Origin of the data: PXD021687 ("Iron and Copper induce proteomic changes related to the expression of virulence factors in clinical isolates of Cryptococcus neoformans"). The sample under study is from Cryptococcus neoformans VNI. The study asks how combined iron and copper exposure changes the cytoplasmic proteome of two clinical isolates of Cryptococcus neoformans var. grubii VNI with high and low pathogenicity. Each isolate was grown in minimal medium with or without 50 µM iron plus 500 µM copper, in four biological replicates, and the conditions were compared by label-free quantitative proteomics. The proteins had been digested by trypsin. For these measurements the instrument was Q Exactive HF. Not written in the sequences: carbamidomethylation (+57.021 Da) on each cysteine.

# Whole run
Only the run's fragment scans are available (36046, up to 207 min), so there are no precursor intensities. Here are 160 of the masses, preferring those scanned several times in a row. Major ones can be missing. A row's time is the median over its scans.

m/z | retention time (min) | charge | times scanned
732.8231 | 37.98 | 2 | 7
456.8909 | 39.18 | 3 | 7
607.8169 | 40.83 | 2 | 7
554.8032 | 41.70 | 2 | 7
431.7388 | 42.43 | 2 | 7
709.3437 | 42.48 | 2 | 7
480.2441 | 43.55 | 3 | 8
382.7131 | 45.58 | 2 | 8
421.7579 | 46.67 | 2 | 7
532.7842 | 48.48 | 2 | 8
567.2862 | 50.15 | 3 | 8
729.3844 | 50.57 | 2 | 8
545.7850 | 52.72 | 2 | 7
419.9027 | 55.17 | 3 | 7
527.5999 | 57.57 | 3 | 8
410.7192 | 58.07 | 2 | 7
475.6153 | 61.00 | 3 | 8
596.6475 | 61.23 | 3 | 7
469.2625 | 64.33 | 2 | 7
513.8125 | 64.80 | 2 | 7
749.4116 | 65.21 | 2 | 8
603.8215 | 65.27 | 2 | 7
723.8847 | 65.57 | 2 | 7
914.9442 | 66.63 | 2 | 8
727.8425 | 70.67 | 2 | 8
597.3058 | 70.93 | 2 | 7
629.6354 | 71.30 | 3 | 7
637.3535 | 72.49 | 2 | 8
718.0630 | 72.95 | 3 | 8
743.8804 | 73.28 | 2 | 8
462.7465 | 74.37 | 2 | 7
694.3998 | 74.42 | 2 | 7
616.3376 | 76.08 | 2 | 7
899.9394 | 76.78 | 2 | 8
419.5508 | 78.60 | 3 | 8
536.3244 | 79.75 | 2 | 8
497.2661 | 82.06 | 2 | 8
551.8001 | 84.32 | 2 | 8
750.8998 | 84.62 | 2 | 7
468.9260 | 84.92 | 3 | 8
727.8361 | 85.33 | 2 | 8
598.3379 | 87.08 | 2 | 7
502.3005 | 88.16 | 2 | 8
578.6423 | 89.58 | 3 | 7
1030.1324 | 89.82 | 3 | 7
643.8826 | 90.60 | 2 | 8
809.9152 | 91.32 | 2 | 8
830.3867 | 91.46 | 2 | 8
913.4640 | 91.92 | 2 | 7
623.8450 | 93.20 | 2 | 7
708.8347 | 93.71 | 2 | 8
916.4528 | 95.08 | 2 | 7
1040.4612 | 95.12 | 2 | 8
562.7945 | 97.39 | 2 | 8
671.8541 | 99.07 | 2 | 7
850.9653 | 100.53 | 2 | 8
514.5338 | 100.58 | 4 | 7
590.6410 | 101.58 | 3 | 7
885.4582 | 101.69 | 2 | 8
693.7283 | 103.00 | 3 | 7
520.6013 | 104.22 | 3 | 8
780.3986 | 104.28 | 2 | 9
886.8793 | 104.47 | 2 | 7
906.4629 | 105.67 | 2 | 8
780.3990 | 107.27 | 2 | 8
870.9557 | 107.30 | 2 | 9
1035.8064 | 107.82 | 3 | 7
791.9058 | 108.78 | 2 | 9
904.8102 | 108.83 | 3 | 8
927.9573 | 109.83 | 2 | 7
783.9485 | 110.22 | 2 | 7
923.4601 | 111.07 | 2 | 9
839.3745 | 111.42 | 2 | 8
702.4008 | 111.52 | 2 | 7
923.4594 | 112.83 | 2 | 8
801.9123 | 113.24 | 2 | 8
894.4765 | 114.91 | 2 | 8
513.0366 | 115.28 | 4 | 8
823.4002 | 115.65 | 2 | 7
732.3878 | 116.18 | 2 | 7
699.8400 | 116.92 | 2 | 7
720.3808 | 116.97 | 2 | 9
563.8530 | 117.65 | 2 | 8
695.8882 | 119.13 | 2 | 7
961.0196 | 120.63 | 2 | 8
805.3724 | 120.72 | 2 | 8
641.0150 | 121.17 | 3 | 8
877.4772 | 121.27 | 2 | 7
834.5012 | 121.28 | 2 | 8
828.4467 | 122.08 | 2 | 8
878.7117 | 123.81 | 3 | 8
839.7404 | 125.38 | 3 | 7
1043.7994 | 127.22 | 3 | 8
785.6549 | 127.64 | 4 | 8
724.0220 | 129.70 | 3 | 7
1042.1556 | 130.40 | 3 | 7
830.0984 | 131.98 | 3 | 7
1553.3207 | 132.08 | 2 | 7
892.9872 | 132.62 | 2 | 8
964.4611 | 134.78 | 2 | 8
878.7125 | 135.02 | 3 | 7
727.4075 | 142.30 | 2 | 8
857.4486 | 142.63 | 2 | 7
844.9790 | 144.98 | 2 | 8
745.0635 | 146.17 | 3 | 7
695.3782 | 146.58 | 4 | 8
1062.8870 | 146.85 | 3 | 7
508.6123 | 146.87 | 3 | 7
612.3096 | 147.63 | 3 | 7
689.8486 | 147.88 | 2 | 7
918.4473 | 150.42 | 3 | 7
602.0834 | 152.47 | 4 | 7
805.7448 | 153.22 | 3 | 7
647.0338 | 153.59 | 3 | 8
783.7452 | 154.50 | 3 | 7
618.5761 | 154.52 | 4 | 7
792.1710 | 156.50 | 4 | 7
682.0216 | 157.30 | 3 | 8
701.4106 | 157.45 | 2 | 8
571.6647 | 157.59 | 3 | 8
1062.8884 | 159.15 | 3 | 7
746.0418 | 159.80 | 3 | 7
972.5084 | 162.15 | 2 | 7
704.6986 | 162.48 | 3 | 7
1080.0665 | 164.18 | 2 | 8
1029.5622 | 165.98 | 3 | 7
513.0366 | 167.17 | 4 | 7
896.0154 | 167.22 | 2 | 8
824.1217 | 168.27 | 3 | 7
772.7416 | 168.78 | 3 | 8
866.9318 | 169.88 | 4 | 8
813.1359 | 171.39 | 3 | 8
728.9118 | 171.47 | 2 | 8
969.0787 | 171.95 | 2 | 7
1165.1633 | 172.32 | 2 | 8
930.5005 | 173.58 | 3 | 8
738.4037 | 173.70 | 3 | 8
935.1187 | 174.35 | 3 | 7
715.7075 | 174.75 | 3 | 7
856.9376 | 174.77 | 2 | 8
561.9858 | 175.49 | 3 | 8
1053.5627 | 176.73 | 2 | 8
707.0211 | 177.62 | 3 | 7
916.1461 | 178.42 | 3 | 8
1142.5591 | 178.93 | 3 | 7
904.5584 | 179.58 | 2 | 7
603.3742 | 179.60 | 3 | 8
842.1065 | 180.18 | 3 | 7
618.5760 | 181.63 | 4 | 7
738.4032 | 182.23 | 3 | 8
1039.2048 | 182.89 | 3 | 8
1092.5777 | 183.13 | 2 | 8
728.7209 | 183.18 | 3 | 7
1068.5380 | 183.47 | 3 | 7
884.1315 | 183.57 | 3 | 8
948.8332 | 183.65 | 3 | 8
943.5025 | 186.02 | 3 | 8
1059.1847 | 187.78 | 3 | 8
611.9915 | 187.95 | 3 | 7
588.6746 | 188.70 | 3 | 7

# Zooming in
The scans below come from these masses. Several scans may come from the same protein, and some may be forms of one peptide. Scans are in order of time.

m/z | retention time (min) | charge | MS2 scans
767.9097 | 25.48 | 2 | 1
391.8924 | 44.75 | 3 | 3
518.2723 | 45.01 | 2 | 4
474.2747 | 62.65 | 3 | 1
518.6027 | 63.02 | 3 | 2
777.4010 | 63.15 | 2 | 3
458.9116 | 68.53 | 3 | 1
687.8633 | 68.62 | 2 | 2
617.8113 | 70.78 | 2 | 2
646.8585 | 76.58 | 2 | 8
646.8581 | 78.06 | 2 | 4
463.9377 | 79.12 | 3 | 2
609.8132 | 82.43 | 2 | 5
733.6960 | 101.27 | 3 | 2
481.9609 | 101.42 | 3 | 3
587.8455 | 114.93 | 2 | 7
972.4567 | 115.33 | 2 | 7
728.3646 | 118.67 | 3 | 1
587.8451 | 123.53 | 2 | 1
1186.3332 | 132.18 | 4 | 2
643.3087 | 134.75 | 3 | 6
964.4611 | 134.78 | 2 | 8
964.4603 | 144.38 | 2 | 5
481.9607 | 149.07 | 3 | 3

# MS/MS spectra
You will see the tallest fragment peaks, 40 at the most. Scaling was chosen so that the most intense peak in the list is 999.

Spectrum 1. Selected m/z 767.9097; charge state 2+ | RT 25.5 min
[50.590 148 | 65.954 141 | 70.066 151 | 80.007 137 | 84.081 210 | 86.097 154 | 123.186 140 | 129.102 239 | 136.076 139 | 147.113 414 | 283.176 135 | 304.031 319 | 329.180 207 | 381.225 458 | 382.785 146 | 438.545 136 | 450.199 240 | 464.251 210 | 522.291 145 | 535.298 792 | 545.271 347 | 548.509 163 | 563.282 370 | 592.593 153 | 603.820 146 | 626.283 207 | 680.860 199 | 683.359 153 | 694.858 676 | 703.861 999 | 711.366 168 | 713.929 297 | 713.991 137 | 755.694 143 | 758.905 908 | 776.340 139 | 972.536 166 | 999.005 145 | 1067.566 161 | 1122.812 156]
Leading candidate: LGGTYAPRPSPGPHK (prob. 99%)
Protein: 40S ribosomal protein S4 (CNAG_00640, J9VF99)
Peak assignments:
mz,ion
758.905,precursor-H2O++
535.298,y5
694.858,b14++
381.225,y3
147.113,y1
563.282,b6
545.271,b6-H2O
129.102,y1-H2O
84.081,imm. K-NH3
329.180,b4
711.366,y14++
972.536,y9
86.097,imm. L/I
70.066,imm. P
603.820,y11++
522.291,y10++
136.076,imm. Y

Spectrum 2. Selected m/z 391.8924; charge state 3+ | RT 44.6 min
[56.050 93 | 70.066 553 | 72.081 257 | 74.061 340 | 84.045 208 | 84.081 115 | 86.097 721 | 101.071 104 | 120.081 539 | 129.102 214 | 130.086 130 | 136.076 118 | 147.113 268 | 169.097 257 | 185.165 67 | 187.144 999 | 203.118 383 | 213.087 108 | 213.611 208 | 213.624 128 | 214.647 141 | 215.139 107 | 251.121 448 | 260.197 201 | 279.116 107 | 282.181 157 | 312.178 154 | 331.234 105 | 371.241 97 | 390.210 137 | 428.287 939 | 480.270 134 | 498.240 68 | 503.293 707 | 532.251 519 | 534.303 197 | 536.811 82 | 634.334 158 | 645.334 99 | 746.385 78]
Leading candidate: TIRYPDPAIK (prob. 99%)
Protein: 40S ribosomal protein S4 (CNAG_00640, J9VF99)
Peak assignments:
mz,ion
187.144,a2
428.287,y4
86.097,imm. L/I
70.066,imm. P
532.251,internal RYPD
74.061,y1++
147.113,y1
169.097,internal PA
129.102,y1-H2O
260.197,y2
534.303,b4
282.181,internal PAI
312.178,y6-NH3++
214.647,y4++
480.270,y8++
130.086,y1-NH3
136.076,imm. Y
84.081,imm. K-NH3
213.087,internal PD
215.139,b2
331.234,y3
371.241,b3
536.811,y9++
746.385,b6

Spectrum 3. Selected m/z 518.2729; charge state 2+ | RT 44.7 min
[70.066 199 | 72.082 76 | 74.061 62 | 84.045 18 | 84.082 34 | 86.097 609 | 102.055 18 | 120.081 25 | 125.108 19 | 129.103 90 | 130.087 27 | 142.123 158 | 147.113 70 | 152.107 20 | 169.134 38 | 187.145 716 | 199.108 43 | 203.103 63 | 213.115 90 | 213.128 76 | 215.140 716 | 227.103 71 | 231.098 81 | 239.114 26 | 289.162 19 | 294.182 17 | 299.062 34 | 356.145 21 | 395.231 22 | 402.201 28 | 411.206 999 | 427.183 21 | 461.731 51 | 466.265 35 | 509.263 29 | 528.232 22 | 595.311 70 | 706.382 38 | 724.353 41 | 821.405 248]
Leading candidate: ITPEEATFK (prob. 99%)
Protein: 40S ribosomal protein S4 (CNAG_00640, J9VF99)
Peak assignments:
mz,ion
411.206,y7++
187.145,a2
215.140,b2
86.097,imm. L/I
821.405,y7
70.066,imm. P
129.103,y1-H2O
227.103,internal PE
147.113,y1
595.311,y5
74.061,imm. T
461.731,y8++
199.108,internal TP
724.353,y6
466.265,y4
84.082,imm. K-NH3
509.263,precursor-H2O++
402.201,y7-H2O++
130.087,y1-NH3
120.081,imm. F
528.232,internal PEEAT
395.231,y3
427.183,internal PEEA
356.145,internal PEE
84.045,imm. E-H2O
102.055,imm. E
294.182,y2

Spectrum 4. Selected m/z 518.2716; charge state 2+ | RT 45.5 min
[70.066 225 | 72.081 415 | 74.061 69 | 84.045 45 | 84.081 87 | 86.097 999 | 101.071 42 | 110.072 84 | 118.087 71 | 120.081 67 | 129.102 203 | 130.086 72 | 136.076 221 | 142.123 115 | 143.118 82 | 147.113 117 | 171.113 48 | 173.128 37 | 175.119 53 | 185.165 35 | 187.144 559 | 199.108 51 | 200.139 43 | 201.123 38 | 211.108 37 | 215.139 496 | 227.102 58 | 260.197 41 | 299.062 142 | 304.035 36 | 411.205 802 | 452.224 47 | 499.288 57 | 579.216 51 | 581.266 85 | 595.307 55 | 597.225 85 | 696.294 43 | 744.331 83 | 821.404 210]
Same precursor as scan 3. Recurring here: scan 3's b2, y1, y5, y7 and y7++.
Leading candidate: ITPEEATFK (prob. 90%)
Protein: 40S ribosomal protein S4 (CNAG_00640, J9VF99)
Peak assignments:
mz,ion
86.097,imm. L/I
411.205,y7++
187.144,a2
215.139,b2
70.066,imm. P
821.404,y7
129.102,y1-H2O
147.113,y1
84.081,imm. K-NH3
130.086,y1-NH3
74.061,imm. T
120.081,imm. F
227.102,internal PE
595.307,y5
199.108,internal TP
171.113,internal TP-CO
84.045,imm. E-H2O

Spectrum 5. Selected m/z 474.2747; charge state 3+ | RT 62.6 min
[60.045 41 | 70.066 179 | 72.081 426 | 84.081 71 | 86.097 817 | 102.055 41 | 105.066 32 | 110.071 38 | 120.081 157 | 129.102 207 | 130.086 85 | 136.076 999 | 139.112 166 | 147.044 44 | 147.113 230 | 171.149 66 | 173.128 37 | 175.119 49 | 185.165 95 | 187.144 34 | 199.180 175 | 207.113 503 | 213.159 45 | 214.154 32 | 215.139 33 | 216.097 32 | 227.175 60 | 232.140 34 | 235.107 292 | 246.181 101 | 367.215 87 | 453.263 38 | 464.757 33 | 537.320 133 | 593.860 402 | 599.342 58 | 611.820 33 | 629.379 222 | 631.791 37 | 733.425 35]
Leading candidate: YALTGREVTAIVK (prob. 90%)
Protein: 40S ribosomal protein S4 (CNAG_00640, J9VF99)
Peak assignments:
mz,ion
136.076,imm. Y
86.097,imm. L/I
207.113,a2
72.081,imm. V
593.860,y11++
235.107,b2
147.113,y1
629.379,y12++
129.102,y1-H2O
537.320,y10++
246.181,y2
185.165,internal IV-CO
130.086,y1-NH3
84.081,imm. K-NH3
213.159,internal IV
102.055,imm. E
187.144,internal LT-CO
215.139,internal LT

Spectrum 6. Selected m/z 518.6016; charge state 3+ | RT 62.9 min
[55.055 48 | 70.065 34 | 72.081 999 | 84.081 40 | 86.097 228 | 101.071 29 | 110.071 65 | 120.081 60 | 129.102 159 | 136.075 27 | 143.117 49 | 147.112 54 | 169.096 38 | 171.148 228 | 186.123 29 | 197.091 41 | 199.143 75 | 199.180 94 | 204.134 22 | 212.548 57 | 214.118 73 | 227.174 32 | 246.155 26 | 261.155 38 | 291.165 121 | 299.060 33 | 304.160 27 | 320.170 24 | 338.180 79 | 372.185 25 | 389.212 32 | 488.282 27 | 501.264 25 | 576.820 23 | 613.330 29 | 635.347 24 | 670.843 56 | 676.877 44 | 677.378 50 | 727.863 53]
Leading candidate: VNDTVKFDFVQNK (prob. 99%)
Protein: 40S ribosomal protein S4 (CNAG_00640, J9VF99)
Peak assignments:
mz,ion
72.081,imm. V
129.102,y1-H2O
214.118,b2
120.081,imm. F
670.843,y11++
147.112,y1
727.863,y12++
197.091,b2-NH3
84.081,imm. K-NH3
261.155,y2
389.212,y3
101.071,imm. Q
613.330,y10++
186.123,a2
488.282,y4
372.185,y3-NH3
635.347,y5

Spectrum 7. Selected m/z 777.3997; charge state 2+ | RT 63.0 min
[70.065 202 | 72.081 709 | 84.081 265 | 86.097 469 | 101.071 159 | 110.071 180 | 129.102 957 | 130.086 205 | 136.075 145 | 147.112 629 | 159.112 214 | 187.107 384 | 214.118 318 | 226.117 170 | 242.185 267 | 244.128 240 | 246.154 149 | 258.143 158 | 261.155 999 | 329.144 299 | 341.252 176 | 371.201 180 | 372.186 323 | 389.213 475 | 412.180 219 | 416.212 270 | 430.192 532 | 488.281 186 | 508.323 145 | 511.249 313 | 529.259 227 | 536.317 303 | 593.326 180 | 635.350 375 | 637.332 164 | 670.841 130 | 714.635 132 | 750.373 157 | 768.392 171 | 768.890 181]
Same neutral mass as scan 6, in a different charge state and at about the same time. Recurring here: that scan's b2, y1, y2, y3, y4, y5 and y11++.
Leading candidate: VNDTVKFDFVQNK (prob. 99%)
Protein: 40S ribosomal protein S4 (CNAG_00640, J9VF99)
Peak assignments:
mz,ion
261.155,y2
129.102,y1-H2O
72.081,imm. V
147.112,y1
430.192,b4
389.213,y3
635.350,y5
372.186,y3-NH3
214.118,b2
511.249,b5-H2O
329.144,b3
84.081,imm. K-NH3
244.128,y2-NH3
529.259,b5
412.180,b4-H2O
130.086,y1-NH3
488.281,y4
768.890,precursor-NH3++
371.201,y3-H2O
768.392,precursor-H2O++
101.071,imm. Q
750.373,y6
670.841,y11++

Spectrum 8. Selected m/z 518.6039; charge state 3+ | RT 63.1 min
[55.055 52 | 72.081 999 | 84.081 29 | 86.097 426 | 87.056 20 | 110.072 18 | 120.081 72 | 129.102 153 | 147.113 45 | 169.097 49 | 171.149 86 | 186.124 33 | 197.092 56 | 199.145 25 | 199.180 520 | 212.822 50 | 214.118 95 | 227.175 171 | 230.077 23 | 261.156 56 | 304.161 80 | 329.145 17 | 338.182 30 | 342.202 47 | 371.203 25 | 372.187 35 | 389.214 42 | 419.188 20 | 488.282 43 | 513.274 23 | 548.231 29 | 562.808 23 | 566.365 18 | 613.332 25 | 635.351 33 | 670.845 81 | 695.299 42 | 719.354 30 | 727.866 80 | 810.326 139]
The same neutral mass as scan 7, at another charge and at about the same time. The peaks in common include that scan's b2, b3, y1, y2, y3, y4, y5 and y11++.
Leading candidate: VNDTVKFDFVQNK (prob. 99%)
Protein: 40S ribosomal protein S4 (CNAG_00640, J9VF99)
Peak assignments:
mz,ion
72.081,imm. V
129.102,y1-H2O
214.118,b2
670.845,y11++
727.866,y12++
120.081,imm. F
197.092,b2-NH3
261.156,y2
147.113,y1
488.282,y4
389.214,y3
372.187,y3-NH3
186.124,a2
635.351,y5
719.354,y12-NH3++
84.081,imm. K-NH3
613.332,y10++
371.203,y3-H2O
230.077,internal ND
562.808,y9++
513.274,y8++
87.056,imm. N
329.145,b3
Looks chimeric with: LIDFEDER, charge 2, m/z 518.75; its peaks: b2 227.175, y2 304.161, b3 342.202, y3 419.188, y4 548.231, y5 695.299, y6 810.326

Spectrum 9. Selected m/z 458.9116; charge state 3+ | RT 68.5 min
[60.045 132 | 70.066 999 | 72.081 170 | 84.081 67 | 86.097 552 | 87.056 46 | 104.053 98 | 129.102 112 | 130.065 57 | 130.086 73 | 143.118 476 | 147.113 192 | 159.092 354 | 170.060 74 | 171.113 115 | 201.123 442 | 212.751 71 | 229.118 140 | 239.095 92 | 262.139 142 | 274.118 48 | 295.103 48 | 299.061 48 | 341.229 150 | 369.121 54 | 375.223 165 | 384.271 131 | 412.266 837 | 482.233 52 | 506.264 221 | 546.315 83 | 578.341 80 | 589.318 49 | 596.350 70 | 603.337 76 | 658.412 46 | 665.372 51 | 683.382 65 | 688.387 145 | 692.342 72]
Leading candidate: RLAAPSSWMLDK (prob. 99%)
Protein: 40S ribosomal protein S4 (CNAG_00640, J9VF99)
Peak assignments:
mz,ion
70.066,imm. P
412.266,b4
86.097,imm. L/I
201.123,internal LD-CO
159.092,imm. W
506.264,y4
147.113,y1
375.223,y3
341.229,b3
262.139,y2
229.118,internal LD
60.045,imm. S
384.271,a4
129.102,y1-H2O
104.053,imm. M
578.341,b6-H2O
130.086,y1-NH3
692.342,y5
596.350,b6
84.081,imm. K-NH3
683.382,b7
482.233,y8++
665.372,b7-H2O
274.118,internal SW

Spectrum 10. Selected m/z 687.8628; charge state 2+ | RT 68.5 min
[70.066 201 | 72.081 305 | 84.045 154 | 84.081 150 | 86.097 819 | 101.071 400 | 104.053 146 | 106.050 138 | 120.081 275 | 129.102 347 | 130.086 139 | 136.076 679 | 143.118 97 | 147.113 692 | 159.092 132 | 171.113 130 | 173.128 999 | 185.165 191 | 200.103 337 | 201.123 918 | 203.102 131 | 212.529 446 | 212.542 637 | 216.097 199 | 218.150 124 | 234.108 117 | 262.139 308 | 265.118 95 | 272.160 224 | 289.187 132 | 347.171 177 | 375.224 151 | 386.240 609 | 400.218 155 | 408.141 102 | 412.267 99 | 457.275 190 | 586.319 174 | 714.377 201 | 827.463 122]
The same neutral mass as scan 9, in a different charge state and at about the same time. Recurring here: scan 9's b4, y1, y2 and y3.
Leading candidate: RLAAPSSWMLDK (prob. 90%)
Protein: 40S ribosomal protein S4 (CNAG_00640, J9VF99)
Peak assignments:
mz,ion
86.097,imm. L/I
147.113,y1
129.102,y1-H2O
262.139,y2
70.066,imm. P
375.224,y3
84.081,imm. K-NH3
104.053,imm. M
130.086,y1-NH3
159.092,imm. W
412.267,b4
Looks chimeric with: TVAQFIQEAPAAK, charge 2, m/z 687.38; its peaks: b2 201.123, y2 218.150, b3 272.160, y3 289.187, y4 386.240, b4 400.218, y5 457.275, y6 586.319, y7 714.377, y8 827.463

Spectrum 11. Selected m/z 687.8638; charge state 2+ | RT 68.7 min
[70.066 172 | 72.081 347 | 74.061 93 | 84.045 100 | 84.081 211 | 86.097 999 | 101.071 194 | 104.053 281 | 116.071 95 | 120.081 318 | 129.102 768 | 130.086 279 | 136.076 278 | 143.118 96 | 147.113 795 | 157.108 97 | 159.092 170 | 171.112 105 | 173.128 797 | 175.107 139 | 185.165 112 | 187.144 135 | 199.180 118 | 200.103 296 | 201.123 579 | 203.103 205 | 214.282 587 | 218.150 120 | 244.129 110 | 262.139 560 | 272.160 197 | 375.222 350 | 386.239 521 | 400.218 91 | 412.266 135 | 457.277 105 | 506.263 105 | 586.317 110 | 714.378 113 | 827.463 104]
The same neutral mass as scan 9, in a different charge state and at about the same time. Recurring here: scan 9's b4, y1, y2, y3 and y4.
Leading candidate: RLAAPSSWMLDK (prob. 90%)
Protein: 40S ribosomal protein S4 (CNAG_00640, J9VF99)
Peak assignments:
mz,ion
86.097,imm. L/I
147.113,y1
129.102,y1-H2O
262.139,y2
375.222,y3
104.053,imm. M
130.086,y1-NH3
84.081,imm. K-NH3
70.066,imm. P
159.092,imm. W
412.266,b4
244.129,y2-H2O
506.263,y4
Looks chimeric with: TVAQFIQEAPAAK, charge 2, m/z 687.38; its peaks: b2 201.123, y2 218.150, b3 272.160, y4 386.239, b4 400.218, y5 457.277, y6 586.317, y7 714.378, y8 827.463

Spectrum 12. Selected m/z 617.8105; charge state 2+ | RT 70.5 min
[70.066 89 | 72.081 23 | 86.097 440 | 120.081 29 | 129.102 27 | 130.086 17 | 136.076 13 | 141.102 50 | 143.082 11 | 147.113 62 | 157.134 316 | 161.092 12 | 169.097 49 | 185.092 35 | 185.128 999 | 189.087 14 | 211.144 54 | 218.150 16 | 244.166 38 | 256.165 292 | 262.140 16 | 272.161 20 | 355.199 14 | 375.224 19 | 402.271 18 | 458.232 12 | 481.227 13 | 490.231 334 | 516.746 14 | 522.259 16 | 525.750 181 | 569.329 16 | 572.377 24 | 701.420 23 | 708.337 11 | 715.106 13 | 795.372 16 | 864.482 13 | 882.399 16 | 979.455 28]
Compared with scan 10, the neutral mass is about 140.10 Da lighter. The peaks in common include that scan's y1, y2 and y3.
Leading candidate: LAAPSSWM(ox)LDK (prob. 99%)
Protein: 40S ribosomal protein S4 (CNAG_00640, J9VF99)
Peak assignments:
mz,ion
185.128,b2
86.097,imm. L/I
490.231,y8++
157.134,a2
256.165,b3
525.750,y9++
70.066,imm. P
147.113,y1
141.102,internal AP-CO
169.097,internal AP
185.092,internal PS
979.455,y8
129.102,y1-H2O
375.224,y3
130.086,y1-NH3
262.140,y2
795.372,y6
522.259,y4
882.399,y7
516.746,y9-H2O++
481.227,y8-H2O++
458.232,y8-CH4SO++
708.337,y5
143.082,internal AA

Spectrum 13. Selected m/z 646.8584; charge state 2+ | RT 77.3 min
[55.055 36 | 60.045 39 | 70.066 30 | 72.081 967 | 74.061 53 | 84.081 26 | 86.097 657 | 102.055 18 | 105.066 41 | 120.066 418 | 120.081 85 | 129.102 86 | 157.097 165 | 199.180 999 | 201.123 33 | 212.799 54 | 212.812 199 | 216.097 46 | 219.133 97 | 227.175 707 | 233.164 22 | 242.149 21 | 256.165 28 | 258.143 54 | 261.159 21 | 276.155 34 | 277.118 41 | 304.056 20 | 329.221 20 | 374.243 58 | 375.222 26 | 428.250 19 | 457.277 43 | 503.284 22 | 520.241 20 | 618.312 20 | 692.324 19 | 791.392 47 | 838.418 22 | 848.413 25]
Leading candidate: no confident match

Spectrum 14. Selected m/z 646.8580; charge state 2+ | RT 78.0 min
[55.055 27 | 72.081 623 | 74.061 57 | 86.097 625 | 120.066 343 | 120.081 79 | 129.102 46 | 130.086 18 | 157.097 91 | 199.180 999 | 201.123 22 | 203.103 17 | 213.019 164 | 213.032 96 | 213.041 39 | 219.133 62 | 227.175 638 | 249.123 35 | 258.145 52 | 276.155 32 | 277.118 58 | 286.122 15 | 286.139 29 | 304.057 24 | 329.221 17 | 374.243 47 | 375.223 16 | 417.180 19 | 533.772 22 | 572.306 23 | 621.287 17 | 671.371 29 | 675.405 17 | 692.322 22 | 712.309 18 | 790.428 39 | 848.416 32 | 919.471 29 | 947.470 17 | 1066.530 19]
Leading candidate: unidentified

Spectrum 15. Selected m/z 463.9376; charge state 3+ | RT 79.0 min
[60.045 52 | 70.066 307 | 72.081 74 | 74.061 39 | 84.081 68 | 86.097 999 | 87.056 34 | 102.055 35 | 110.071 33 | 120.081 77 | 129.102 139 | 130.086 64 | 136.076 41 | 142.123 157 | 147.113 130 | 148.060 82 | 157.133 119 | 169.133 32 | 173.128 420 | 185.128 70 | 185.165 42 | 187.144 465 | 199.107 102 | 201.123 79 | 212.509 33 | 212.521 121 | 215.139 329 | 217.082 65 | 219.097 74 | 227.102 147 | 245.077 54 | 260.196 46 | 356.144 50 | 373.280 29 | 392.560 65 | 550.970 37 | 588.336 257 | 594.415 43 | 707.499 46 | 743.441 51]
Compared with scan 3, this peptide measures about 354.26 Da heavier. The peaks in common include scan 3's b2 and y1. Shifted by that mass, divided by the ion's charge: that scan's y7++ to 588.336 (y10++ here).
Leading candidate: ITPEEATFKLLK (prob. 90%)
Protein: 40S ribosomal protein S4 (CNAG_00640, J9VF99)
Peak assignments:
mz,ion
86.097,imm. L/I
187.144,y3++
215.139,b2
70.066,imm. P
588.336,y10++
227.102,internal PE
129.102,y1-H2O
147.113,y1
199.107,internal TP
120.081,imm. F
84.081,imm. K-NH3
392.560,y10+++
130.086,y1-NH3
356.144,internal PEE
260.196,y2
74.061,y1++
102.055,imm. E
373.280,y3

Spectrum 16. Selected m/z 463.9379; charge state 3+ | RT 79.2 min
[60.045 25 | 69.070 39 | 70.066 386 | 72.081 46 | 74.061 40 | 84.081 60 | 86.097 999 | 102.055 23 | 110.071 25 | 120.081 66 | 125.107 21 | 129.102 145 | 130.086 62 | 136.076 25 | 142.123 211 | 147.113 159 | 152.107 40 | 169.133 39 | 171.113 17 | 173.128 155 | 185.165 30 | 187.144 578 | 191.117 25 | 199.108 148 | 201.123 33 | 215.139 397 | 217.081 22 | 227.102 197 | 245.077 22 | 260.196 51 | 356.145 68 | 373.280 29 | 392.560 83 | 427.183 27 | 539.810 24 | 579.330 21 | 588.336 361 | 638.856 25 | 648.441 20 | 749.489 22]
The same precursor as scan 15 and at about the same time. The peaks in common include scan 15's b2, y1, y1++, y2, y3, y3++, y10++ and y10+++.
Leading candidate: ITPEEATFKLLK (prob. 99%)
Protein: 40S ribosomal protein S4 (CNAG_00640, J9VF99)
Peak assignments:
mz,ion
86.097,imm. L/I
187.144,y3++
215.139,b2
70.066,imm. P
588.336,y10++
227.102,internal PE
147.113,y1
199.108,internal TP
129.102,y1-H2O
392.560,y10+++
356.145,internal PEE
120.081,imm. F
130.086,y1-NH3
84.081,imm. K-NH3
260.196,y2
74.061,y1++
373.280,y3
427.183,internal PEEA
638.856,y11++
539.810,y9++
102.055,imm. E
749.489,y6
579.330,y10-H2O++
648.441,y5
171.113,internal TP-CO

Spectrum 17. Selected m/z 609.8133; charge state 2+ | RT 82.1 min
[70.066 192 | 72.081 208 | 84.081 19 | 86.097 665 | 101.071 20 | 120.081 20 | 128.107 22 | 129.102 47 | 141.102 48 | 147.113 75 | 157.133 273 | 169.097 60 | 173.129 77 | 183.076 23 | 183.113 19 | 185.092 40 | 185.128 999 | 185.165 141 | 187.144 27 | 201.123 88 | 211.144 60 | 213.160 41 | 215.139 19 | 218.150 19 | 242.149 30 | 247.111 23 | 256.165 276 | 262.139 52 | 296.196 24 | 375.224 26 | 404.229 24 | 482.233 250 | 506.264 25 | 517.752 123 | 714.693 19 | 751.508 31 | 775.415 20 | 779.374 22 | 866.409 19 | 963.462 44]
Compared with scan 12, this peptide measures about 15.99 Da lighter. The peaks in common include that scan's b2, b3, y1, y2 and y3. Moved by the same mass, divided by the ion's charge: that scan's y4 to 506.264, y6 to 779.374, y7 to 866.409, y8 to 963.462, y8++ to 482.233.
Leading candidate: LAAPSSWMLDK (prob. 99%)
Protein: 40S ribosomal protein S4 (CNAG_00640, J9VF99)
Peak assignments:
mz,ion
185.128,b2
86.097,imm. L/I
256.165,b3
157.133,a2
482.233,y8++
70.066,imm. P
517.752,y9++
147.113,y1
169.097,internal AP
262.139,y2
141.102,internal AP-CO
129.102,y1-H2O
963.462,y8
185.092,internal PS
375.224,y3
506.264,y4
779.374,y6
866.409,y7
84.081,imm. K-NH3

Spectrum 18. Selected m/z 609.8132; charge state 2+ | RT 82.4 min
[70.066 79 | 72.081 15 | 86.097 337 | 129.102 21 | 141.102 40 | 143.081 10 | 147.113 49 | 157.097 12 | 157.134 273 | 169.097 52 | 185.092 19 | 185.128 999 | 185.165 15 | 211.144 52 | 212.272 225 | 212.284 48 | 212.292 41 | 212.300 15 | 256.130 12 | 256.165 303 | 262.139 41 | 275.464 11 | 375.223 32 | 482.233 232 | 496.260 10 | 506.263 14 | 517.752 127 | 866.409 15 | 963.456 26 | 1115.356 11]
The same precursor as scan 17 and at about the same time. The peaks in common include that scan's y1, y2, y3, y4, y7, y8, y8++ and y9++.
Leading candidate: LAAPSSWMLDK (prob. 99%)
Protein: 40S ribosomal protein S4 (CNAG_00640, J9VF99)
Peak assignments:
mz,ion
185.128,b2
86.097,imm. L/I
256.165,b3
157.134,a2
482.233,y8++
517.752,y9++
70.066,imm. P
169.097,internal AP
147.113,y1
262.139,y2
141.102,internal AP-CO
375.223,y3
963.456,y8
129.102,y1-H2O
185.092,internal PS
866.409,y7
506.263,y4
157.097,internal PS-CO
256.130,internal APS
143.081,internal AA

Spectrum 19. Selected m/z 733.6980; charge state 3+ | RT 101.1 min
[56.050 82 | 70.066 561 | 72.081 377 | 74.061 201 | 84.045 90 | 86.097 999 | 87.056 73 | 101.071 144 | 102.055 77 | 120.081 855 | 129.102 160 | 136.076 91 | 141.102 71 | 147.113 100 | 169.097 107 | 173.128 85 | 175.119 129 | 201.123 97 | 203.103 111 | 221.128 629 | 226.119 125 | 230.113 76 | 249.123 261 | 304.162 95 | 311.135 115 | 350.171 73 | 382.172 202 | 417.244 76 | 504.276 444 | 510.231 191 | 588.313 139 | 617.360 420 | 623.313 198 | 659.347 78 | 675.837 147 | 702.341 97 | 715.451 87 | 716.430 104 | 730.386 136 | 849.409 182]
Leading candidate: VRTDETFPAGFM(ox)DVISIER (prob. 90%)
Protein: 40S ribosomal protein S4 (CNAG_00640, J9VF99)
Peak assignments:
mz,ion
86.097,imm. L/I
120.081,b2-NH3++
221.128,internal TF-CO
70.066,imm. P
504.276,y4
617.360,y5
72.081,imm. V
249.123,internal TF
74.061,imm. T
849.409,b7
675.837,y12++
175.119,y1
226.119,internal PAG
169.097,internal PA
716.430,y6
201.123,internal IS
702.341,b6
304.162,y2
84.045,imm. E-H2O
173.128,internal IS-CO
102.055,imm. E
417.244,y3
141.102,internal PA-CO

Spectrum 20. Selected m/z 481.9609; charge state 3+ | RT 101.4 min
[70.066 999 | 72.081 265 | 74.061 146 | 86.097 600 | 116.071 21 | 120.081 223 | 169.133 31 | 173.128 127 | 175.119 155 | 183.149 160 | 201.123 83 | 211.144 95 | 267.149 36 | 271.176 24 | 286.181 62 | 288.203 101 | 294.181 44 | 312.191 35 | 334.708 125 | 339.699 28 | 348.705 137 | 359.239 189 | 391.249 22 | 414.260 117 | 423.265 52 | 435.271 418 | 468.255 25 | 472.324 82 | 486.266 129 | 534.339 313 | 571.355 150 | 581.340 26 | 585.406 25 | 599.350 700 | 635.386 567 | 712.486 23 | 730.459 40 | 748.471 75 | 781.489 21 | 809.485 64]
Leading candidate: LRESLPLTVFLR (prob. 99%)
Protein: 40S ribosomal protein S4 (CNAG_00640, J9VF99)
Peak assignments:
mz,ion
70.066,imm. P
599.350,b5
86.097,imm. L/I
635.386,y5
435.271,y3
534.339,y4
72.081,imm. V
120.081,imm. F
183.149,internal LP-CO
175.119,y1
571.355,a5
74.061,imm. T
348.705,b6++
486.266,b4
173.128,internal SL-CO
414.260,y7-H2O++
288.203,y2
211.144,internal LP
201.123,internal SL
748.471,y6
809.485,b7
423.265,y7++
294.181,internal PLT-H2O
730.459,y6-H2O
312.191,internal PLT
339.699,b6-H2O++
581.340,b5-H2O
468.255,b4-H2O
271.176,y2-NH3
781.489,a7

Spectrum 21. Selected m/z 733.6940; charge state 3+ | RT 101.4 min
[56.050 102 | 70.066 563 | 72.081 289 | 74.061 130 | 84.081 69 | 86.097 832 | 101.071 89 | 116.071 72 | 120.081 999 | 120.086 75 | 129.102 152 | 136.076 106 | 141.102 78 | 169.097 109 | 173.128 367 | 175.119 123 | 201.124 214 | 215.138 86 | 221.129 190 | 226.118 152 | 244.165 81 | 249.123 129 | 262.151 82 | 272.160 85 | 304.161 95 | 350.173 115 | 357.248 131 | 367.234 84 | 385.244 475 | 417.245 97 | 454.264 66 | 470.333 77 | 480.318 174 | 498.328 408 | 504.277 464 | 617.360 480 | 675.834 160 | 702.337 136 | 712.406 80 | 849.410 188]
Same precursor as scan 19 and at about the same time. The peaks in common include that scan's b6, b7, y1, y2, y3, y4, y5 and y12++.
Leading candidate: VRTDETFPAGFM(ox)DVISIER (prob. 90%)
Protein: 40S ribosomal protein S4 (CNAG_00640, J9VF99)
Peak assignments:
mz,ion
120.081,b2-NH3++
86.097,imm. L/I
70.066,imm. P
617.360,y5
504.277,y4
173.128,internal IS-CO
72.081,imm. V
201.124,internal IS
221.129,internal TF-CO
849.410,b7
675.834,y12++
226.118,internal PAG
702.337,b6
74.061,imm. T
249.123,internal TF
175.119,y1
169.097,internal PA
417.245,y3
304.161,y2
141.102,internal PA-CO

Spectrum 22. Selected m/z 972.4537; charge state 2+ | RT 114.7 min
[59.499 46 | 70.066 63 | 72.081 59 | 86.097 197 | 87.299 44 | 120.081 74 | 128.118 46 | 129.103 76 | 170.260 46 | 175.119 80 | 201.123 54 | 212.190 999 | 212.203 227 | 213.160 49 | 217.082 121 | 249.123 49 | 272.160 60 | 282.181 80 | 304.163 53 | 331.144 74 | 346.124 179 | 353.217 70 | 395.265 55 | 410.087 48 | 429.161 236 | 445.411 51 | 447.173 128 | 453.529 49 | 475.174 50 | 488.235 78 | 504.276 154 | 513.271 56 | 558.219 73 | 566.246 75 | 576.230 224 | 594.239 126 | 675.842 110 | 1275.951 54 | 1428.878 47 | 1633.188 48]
Relative to scan 21, this peptide measures about 255.17 Da lighter. Recurring here: scan 21's y1, y2, y4 and y12++. Moved by the same mass: scan 21's b6 to 447.173 (b4 here), b7 to 594.239 (b5 here).
Leading candidate: TDETFPAGFM(ox)DVISIER (prob. 90%)
Protein: 40S ribosomal protein S4 (CNAG_00640, J9VF99)
Peak assignments:
mz,ion
429.161,b4-H2O
576.230,b5-H2O
86.097,imm. L/I
346.124,b3
504.276,y4
447.173,b4
594.239,b5
217.082,b2
675.842,y12++
175.119,y1
566.246,a5
120.081,imm. F
70.066,imm. P
72.081,imm. V
201.123,internal IS
304.163,y2
213.160,internal VI
249.123,internal TF

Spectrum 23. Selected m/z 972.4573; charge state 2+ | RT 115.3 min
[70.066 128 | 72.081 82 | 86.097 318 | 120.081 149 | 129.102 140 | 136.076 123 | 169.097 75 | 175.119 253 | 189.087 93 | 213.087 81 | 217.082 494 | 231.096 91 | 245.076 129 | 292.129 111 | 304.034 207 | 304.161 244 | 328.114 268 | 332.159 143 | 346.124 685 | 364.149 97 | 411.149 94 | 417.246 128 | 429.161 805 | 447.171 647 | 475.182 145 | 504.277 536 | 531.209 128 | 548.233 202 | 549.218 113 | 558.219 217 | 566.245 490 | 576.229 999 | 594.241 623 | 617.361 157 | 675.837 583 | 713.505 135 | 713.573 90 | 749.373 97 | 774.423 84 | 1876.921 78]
Same precursor as scan 22. The peaks in common include scan 22's b2, b3, b4, b5, y1, y2, y4 and y12++.
Leading candidate: TDETFPAGFM(ox)DVISIER (prob. 99%)
Protein: 40S ribosomal protein S4 (CNAG_00640, J9VF99)
Peak assignments:
mz,ion
576.229,b5-H2O
429.161,b4-H2O
346.124,b3
447.171,b4
594.241,b5
675.837,y12++
504.277,y4
217.082,b2
566.245,a5
86.097,imm. L/I
328.114,b3-H2O
175.119,y1
304.161,y2
617.361,y5
120.081,imm. F
245.076,internal DE
417.246,y3
70.066,imm. P
749.373,y13++
189.087,a2
231.096,internal ET
72.081,imm. V
213.087,internal ET-H2O
169.097,internal PA

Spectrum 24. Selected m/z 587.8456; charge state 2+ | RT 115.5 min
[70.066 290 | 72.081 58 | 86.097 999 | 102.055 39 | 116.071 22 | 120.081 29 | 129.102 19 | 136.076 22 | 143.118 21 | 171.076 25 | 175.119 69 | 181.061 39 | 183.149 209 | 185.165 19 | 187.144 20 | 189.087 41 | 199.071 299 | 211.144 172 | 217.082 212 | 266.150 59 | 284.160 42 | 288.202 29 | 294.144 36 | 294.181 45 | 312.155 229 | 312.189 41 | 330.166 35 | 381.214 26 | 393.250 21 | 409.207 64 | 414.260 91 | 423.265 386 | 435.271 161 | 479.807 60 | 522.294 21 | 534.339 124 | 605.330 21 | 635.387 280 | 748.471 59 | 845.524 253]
Compared with scan 20, this peptide measures about 269.18 Da lighter. Shared peaks include scan 20's y1, y2, y3, y4, y5, y6 and y7++. Moved by the same mass: scan 20's b4 to 217.082 (b2 here), b5 to 330.166 (b3 here).
Leading candidate: ESLPLTVFLR (prob. 99%)
Protein: 40S ribosomal protein S4 (CNAG_00640, J9VF99)
Peak assignments:
mz,ion
86.097,imm. L/I
423.265,y7++
199.071,b2-H2O
70.066,imm. P
635.387,y5
845.524,y7
312.155,b3-H2O
217.082,b2
183.149,internal LP-CO
211.144,internal LP
435.271,y3
534.339,y4
414.260,y7-H2O++
175.119,y1
409.207,b4-H2O
479.807,y8++
748.471,y6
72.081,imm. V
294.181,internal PLT-H2O
189.087,a2
312.189,internal PLT
102.055,a1
330.166,b3
288.202,y2
120.081,imm. F
522.294,b5-H2O

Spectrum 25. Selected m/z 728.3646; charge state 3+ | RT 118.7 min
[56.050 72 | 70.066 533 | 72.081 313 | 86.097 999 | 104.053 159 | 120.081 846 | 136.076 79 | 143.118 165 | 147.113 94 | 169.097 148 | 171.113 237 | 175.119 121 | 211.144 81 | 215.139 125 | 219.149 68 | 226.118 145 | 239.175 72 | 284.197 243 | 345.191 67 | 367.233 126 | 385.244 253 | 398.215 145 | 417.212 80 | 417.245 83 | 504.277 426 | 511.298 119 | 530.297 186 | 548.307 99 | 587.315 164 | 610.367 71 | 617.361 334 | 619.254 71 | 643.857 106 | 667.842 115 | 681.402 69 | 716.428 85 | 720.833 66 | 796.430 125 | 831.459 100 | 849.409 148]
Relative to scan 21, the neutral mass is about 15.99 Da lighter. Recurring here: scan 21's b7, y1, y3, y4 and y5. Shifted by that mass, divided by the ion's charge: scan 21's y12++ to 667.842.
Leading candidate: VRTDETFPAGFMDVISIER (prob. 90%)
Protein: 40S ribosomal protein S4 (CNAG_00640, J9VF99)
Peak assignments:
mz,ion
86.097,imm. L/I
120.081,b2-NH3++
70.066,imm. P
504.277,y4
617.361,y5
72.081,imm. V
104.053,imm. M
169.097,internal PA
849.409,b7
226.118,internal PAG
175.119,y1
667.842,y12++
831.459,y7
716.428,y6
417.245,y3
417.212,internal TFPA
619.254,internal PAGFMD
Looks chimeric with: GIITYIDAVLNHK, charge 2, m/z 728.91; its peaks: y1 147.113, b2 171.113, b3 284.197, b4 385.244, y3 398.215, y4 511.298, b5 548.307, y5 610.367, y6 681.402, y7 796.430

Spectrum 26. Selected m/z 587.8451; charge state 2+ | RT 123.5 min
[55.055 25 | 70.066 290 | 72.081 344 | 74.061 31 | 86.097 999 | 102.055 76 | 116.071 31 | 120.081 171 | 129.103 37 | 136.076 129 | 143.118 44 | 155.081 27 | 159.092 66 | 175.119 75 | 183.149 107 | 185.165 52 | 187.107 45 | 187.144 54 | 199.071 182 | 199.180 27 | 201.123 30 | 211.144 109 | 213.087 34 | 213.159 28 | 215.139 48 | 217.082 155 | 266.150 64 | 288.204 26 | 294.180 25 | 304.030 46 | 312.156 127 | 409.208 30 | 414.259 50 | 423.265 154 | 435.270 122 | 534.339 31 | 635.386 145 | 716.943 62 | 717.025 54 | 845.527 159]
Same precursor as scan 24, but 8 min later. The peaks in common include scan 24's b2, y1, y2, y3, y4, y5, y7 and y7++.
Leading candidate: ESLPLTVFLR (prob. 99%)
Protein: 40S ribosomal protein S4 (CNAG_00640, J9VF99)
Peak assignments:
mz,ion
86.097,imm. L/I
72.081,imm. V
70.066,imm. P
199.071,b2-H2O
120.081,imm. F
845.527,y7
217.082,b2
423.265,y7++
635.386,y5
312.156,b3-H2O
435.270,y3
211.144,internal LP
183.149,internal LP-CO
102.055,a1
175.119,y1
187.144,internal LT-CO
414.259,y7-H2O++
215.139,internal LT
534.339,y4
74.061,imm. T
409.208,b4-H2O
201.123,internal SL
288.204,y2

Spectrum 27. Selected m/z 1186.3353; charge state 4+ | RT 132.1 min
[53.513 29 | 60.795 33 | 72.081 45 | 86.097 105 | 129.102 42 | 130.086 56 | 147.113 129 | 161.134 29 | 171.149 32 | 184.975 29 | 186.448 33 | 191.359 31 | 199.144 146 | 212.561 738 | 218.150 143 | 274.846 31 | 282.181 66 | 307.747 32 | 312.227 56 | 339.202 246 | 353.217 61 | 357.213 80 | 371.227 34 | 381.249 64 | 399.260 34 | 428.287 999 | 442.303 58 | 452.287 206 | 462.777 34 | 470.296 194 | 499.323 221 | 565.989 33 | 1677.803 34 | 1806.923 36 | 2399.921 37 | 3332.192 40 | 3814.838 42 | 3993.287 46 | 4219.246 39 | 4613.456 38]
Leading candidate: not identified

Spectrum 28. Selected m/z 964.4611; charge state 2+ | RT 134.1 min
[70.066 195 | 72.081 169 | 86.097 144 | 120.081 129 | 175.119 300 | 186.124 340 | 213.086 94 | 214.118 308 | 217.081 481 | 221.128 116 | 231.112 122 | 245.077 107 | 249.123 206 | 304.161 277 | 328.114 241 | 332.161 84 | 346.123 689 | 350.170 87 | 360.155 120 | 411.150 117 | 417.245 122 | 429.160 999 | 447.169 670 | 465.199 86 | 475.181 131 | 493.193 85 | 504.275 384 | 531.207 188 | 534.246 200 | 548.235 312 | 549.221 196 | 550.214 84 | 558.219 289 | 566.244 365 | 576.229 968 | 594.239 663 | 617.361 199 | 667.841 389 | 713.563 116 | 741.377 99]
Relative to scan 22, the neutral mass is about 15.99 Da lighter. The peaks in common include scan 22's b2, b3, b4, b5, y1, y2 and y4. Shifted by that mass, divided by the ion's charge: that scan's y12++ to 667.841.
Leading candidate: TDETFPAGFMDVISIER (prob. 99%)
Protein: 40S ribosomal protein S4 (CNAG_00640, J9VF99)
Peak assignments:
mz,ion
429.160,b4-H2O
576.229,b5-H2O
346.123,b3
447.169,b4
594.239,b5
217.081,b2
667.841,y12++
504.275,y4
566.244,a5
175.119,y1
304.161,y2
328.114,b3-H2O
249.123,internal TF
617.361,y5
70.066,imm. P
72.081,imm. V
86.097,imm. L/I
120.081,imm. F
231.112,internal TF-H2O
417.245,y3
221.128,internal TF-CO
245.077,internal DE
741.377,y13++
493.193,internal DETF

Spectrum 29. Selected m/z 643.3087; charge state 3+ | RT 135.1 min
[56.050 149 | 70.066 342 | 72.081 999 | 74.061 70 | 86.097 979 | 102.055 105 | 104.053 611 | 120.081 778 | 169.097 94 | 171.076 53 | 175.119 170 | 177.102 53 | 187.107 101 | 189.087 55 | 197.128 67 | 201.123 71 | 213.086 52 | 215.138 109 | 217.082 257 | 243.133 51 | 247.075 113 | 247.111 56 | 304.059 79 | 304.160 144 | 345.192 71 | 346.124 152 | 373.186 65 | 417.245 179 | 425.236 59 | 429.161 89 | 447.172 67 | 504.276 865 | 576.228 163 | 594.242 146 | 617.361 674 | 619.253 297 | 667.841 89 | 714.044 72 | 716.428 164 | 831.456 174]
Same neutral mass as scan 28, in a different charge state. Shared peaks include that scan's b4, b5, y1, y2, y3, y4, y5 and y12++.
Leading candidate: TDETFPAGFMDVISIER (prob. 99%)
Protein: 40S ribosomal protein S4 (CNAG_00640, J9VF99)
Peak assignments:
mz,ion
72.081,imm. V
86.097,imm. L/I
504.276,y4
120.081,imm. F
617.361,y5
104.053,imm. M
70.066,imm. P
619.253,internal PAGFMD
217.082,b2
417.245,y3
831.456,y7
175.119,y1
716.428,y6
576.228,b5-H2O
346.124,b3
594.242,b5
304.160,y2
247.075,internal MD
215.138,internal IE-CO
102.055,imm. E
169.097,internal PA
429.161,b4-H2O
667.841,y12++
201.123,internal IS
74.061,a1
447.172,b4
373.186,internal FPAG
189.087,a2
243.133,internal IE

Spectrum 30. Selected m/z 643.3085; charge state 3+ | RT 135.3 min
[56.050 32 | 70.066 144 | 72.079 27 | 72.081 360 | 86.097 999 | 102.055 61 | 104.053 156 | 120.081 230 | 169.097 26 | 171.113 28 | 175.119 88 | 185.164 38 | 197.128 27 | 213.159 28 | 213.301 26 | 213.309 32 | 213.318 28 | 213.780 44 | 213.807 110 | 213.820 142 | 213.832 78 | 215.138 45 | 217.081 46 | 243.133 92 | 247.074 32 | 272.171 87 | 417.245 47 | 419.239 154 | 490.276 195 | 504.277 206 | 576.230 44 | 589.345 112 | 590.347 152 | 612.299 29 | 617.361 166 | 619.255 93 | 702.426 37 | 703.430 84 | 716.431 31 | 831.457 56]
The same precursor as scan 29 and at about the same time. Recurring here: that scan's b2, y1, y3, y4, y5, y6 and y7.
Leading candidate: TDETFPAGFMDVISIER (prob. 90%)
Protein: 40S ribosomal protein S4 (CNAG_00640, J9VF99)
Peak assignments:
mz,ion
86.097,imm. L/I
72.081,imm. V
120.081,imm. F
504.277,y4
617.361,y5
104.053,imm. M
70.066,imm. P
619.255,internal PAGFMD
243.133,internal IE
175.119,y1
102.055,imm. E
831.457,y7
417.245,y3
217.081,b2
215.138,internal IE-CO
576.230,b5-H2O
185.164,internal VI-CO
247.074,internal MD
716.431,y6
213.159,internal VI
169.097,internal PA

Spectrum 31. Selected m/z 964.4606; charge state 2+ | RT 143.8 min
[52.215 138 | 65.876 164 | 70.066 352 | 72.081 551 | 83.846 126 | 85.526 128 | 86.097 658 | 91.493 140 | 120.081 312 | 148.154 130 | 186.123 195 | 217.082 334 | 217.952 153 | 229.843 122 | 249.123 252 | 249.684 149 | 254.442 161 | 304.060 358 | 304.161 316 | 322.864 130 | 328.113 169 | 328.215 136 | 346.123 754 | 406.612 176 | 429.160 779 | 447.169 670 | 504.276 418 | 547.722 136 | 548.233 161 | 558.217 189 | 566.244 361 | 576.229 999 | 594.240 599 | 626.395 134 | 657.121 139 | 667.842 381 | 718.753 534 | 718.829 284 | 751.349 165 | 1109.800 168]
The same precursor as scan 28, but 10 min later. Shared peaks include scan 28's b2, b3, b4, b5, y2, y4 and y12++.
Leading candidate: TDETFPAGFMDVISIER (prob. 90%)
Protein: 40S ribosomal protein S4 (CNAG_00640, J9VF99)
Peak assignments:
mz,ion
576.229,b5-H2O
429.160,b4-H2O
346.123,b3
447.169,b4
86.097,imm. L/I
594.240,b5
72.081,imm. V
504.276,y4
667.842,y12++
566.244,a5
70.066,imm. P
217.082,b2
304.161,y2
120.081,imm. F
249.123,internal TF
328.113,b3-H2O

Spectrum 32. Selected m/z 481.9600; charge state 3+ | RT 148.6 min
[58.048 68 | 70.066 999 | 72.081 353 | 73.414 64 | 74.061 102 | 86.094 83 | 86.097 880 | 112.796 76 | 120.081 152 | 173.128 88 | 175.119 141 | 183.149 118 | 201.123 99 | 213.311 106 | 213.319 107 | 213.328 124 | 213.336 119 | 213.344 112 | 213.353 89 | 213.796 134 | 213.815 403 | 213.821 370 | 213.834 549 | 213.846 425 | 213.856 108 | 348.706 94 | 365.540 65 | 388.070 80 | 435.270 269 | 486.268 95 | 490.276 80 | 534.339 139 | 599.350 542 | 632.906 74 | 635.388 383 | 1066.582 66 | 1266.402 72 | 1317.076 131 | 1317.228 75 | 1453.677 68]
The same precursor as scan 20, but 47 min later. Shared peaks include scan 20's b4, b5, b6++, y1, y3, y4 and y5.
Leading candidate: LRESLPLTVFLR (prob. 99%)
Protein: 40S ribosomal protein S4 (CNAG_00640, J9VF99)
Peak assignments:
mz,ion
70.066,imm. P
86.097,imm. L/I
599.350,b5
635.388,y5
72.081,imm. V
435.270,y3
120.081,imm. F
175.119,y1
534.339,y4
74.061,imm. T
201.123,internal SL
486.268,b4
348.706,b6++
173.128,internal SL-CO

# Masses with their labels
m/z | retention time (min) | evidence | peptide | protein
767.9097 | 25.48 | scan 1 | LGGTYAPRPSPGPHK | 40S ribosomal protein S4 (J9VF99)
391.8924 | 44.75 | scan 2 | TIRYPDPAIK | 40S ribosomal protein S4 (J9VF99)
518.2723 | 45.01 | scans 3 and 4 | ITPEEATFK | 40S ribosomal protein S4 (J9VF99)
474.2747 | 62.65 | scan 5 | YALTGREVTAIVK | 40S ribosomal protein S4 (J9VF99)
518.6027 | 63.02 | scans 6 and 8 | VNDTVKFDFVQNK | 40S ribosomal protein S4 (J9VF99)
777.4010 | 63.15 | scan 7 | VNDTVKFDFVQNK | 40S ribosomal protein S4 (J9VF99)
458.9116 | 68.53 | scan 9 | RLAAPSSWMLDK | 40S ribosomal protein S4 (J9VF99)
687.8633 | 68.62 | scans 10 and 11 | RLAAPSSWMLDK | 40S ribosomal protein S4 (J9VF99)
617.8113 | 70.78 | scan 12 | LAAPSSWM(ox)LDK | 40S ribosomal protein S4 (J9VF99)
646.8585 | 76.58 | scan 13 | unknown | -
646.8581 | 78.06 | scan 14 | unknown | -
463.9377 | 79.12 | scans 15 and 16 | ITPEEATFKLLK | 40S ribosomal protein S4 (J9VF99)
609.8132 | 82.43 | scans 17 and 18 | LAAPSSWMLDK | 40S ribosomal protein S4 (J9VF99)
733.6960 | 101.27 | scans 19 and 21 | VRTDETFPAGFM(ox)DVISIER | 40S ribosomal protein S4 (J9VF99)
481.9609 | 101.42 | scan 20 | LRESLPLTVFLR | 40S ribosomal protein S4 (J9VF99)
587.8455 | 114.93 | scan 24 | ESLPLTVFLR | 40S ribosomal protein S4 (J9VF99)
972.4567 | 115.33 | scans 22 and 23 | TDETFPAGFM(ox)DVISIER | 40S ribosomal protein S4 (J9VF99)
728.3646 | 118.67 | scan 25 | VRTDETFPAGFMDVISIER | 40S ribosomal protein S4 (J9VF99)
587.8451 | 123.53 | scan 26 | ESLPLTVFLR | 40S ribosomal protein S4 (J9VF99)
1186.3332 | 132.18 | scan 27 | unknown | -
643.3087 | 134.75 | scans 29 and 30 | TDETFPAGFMDVISIER | 40S ribosomal protein S4 (J9VF99)
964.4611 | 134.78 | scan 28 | TDETFPAGFMDVISIER | 40S ribosomal protein S4 (J9VF99)
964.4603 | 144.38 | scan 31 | TDETFPAGFMDVISIER | 40S ribosomal protein S4 (J9VF99)
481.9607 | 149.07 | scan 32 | LRESLPLTVFLR | 40S ribosomal protein S4 (J9VF99)

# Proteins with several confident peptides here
- Scans 1, 2, 3, 4, 5, 6, 7, 8, 9, 10, 11, 12, 15, 16, 17, 18, 19, 20, 21, 22, 23, 24, 25, 26, 28, 29, 30, 31 and 32: 12 peptides of 40S ribosomal protein S4 (CNAG_00640, J9VF99). These scans cover residues 11-49, 54-66, 76-94, 114-125 and 146-168 of its 263 residues.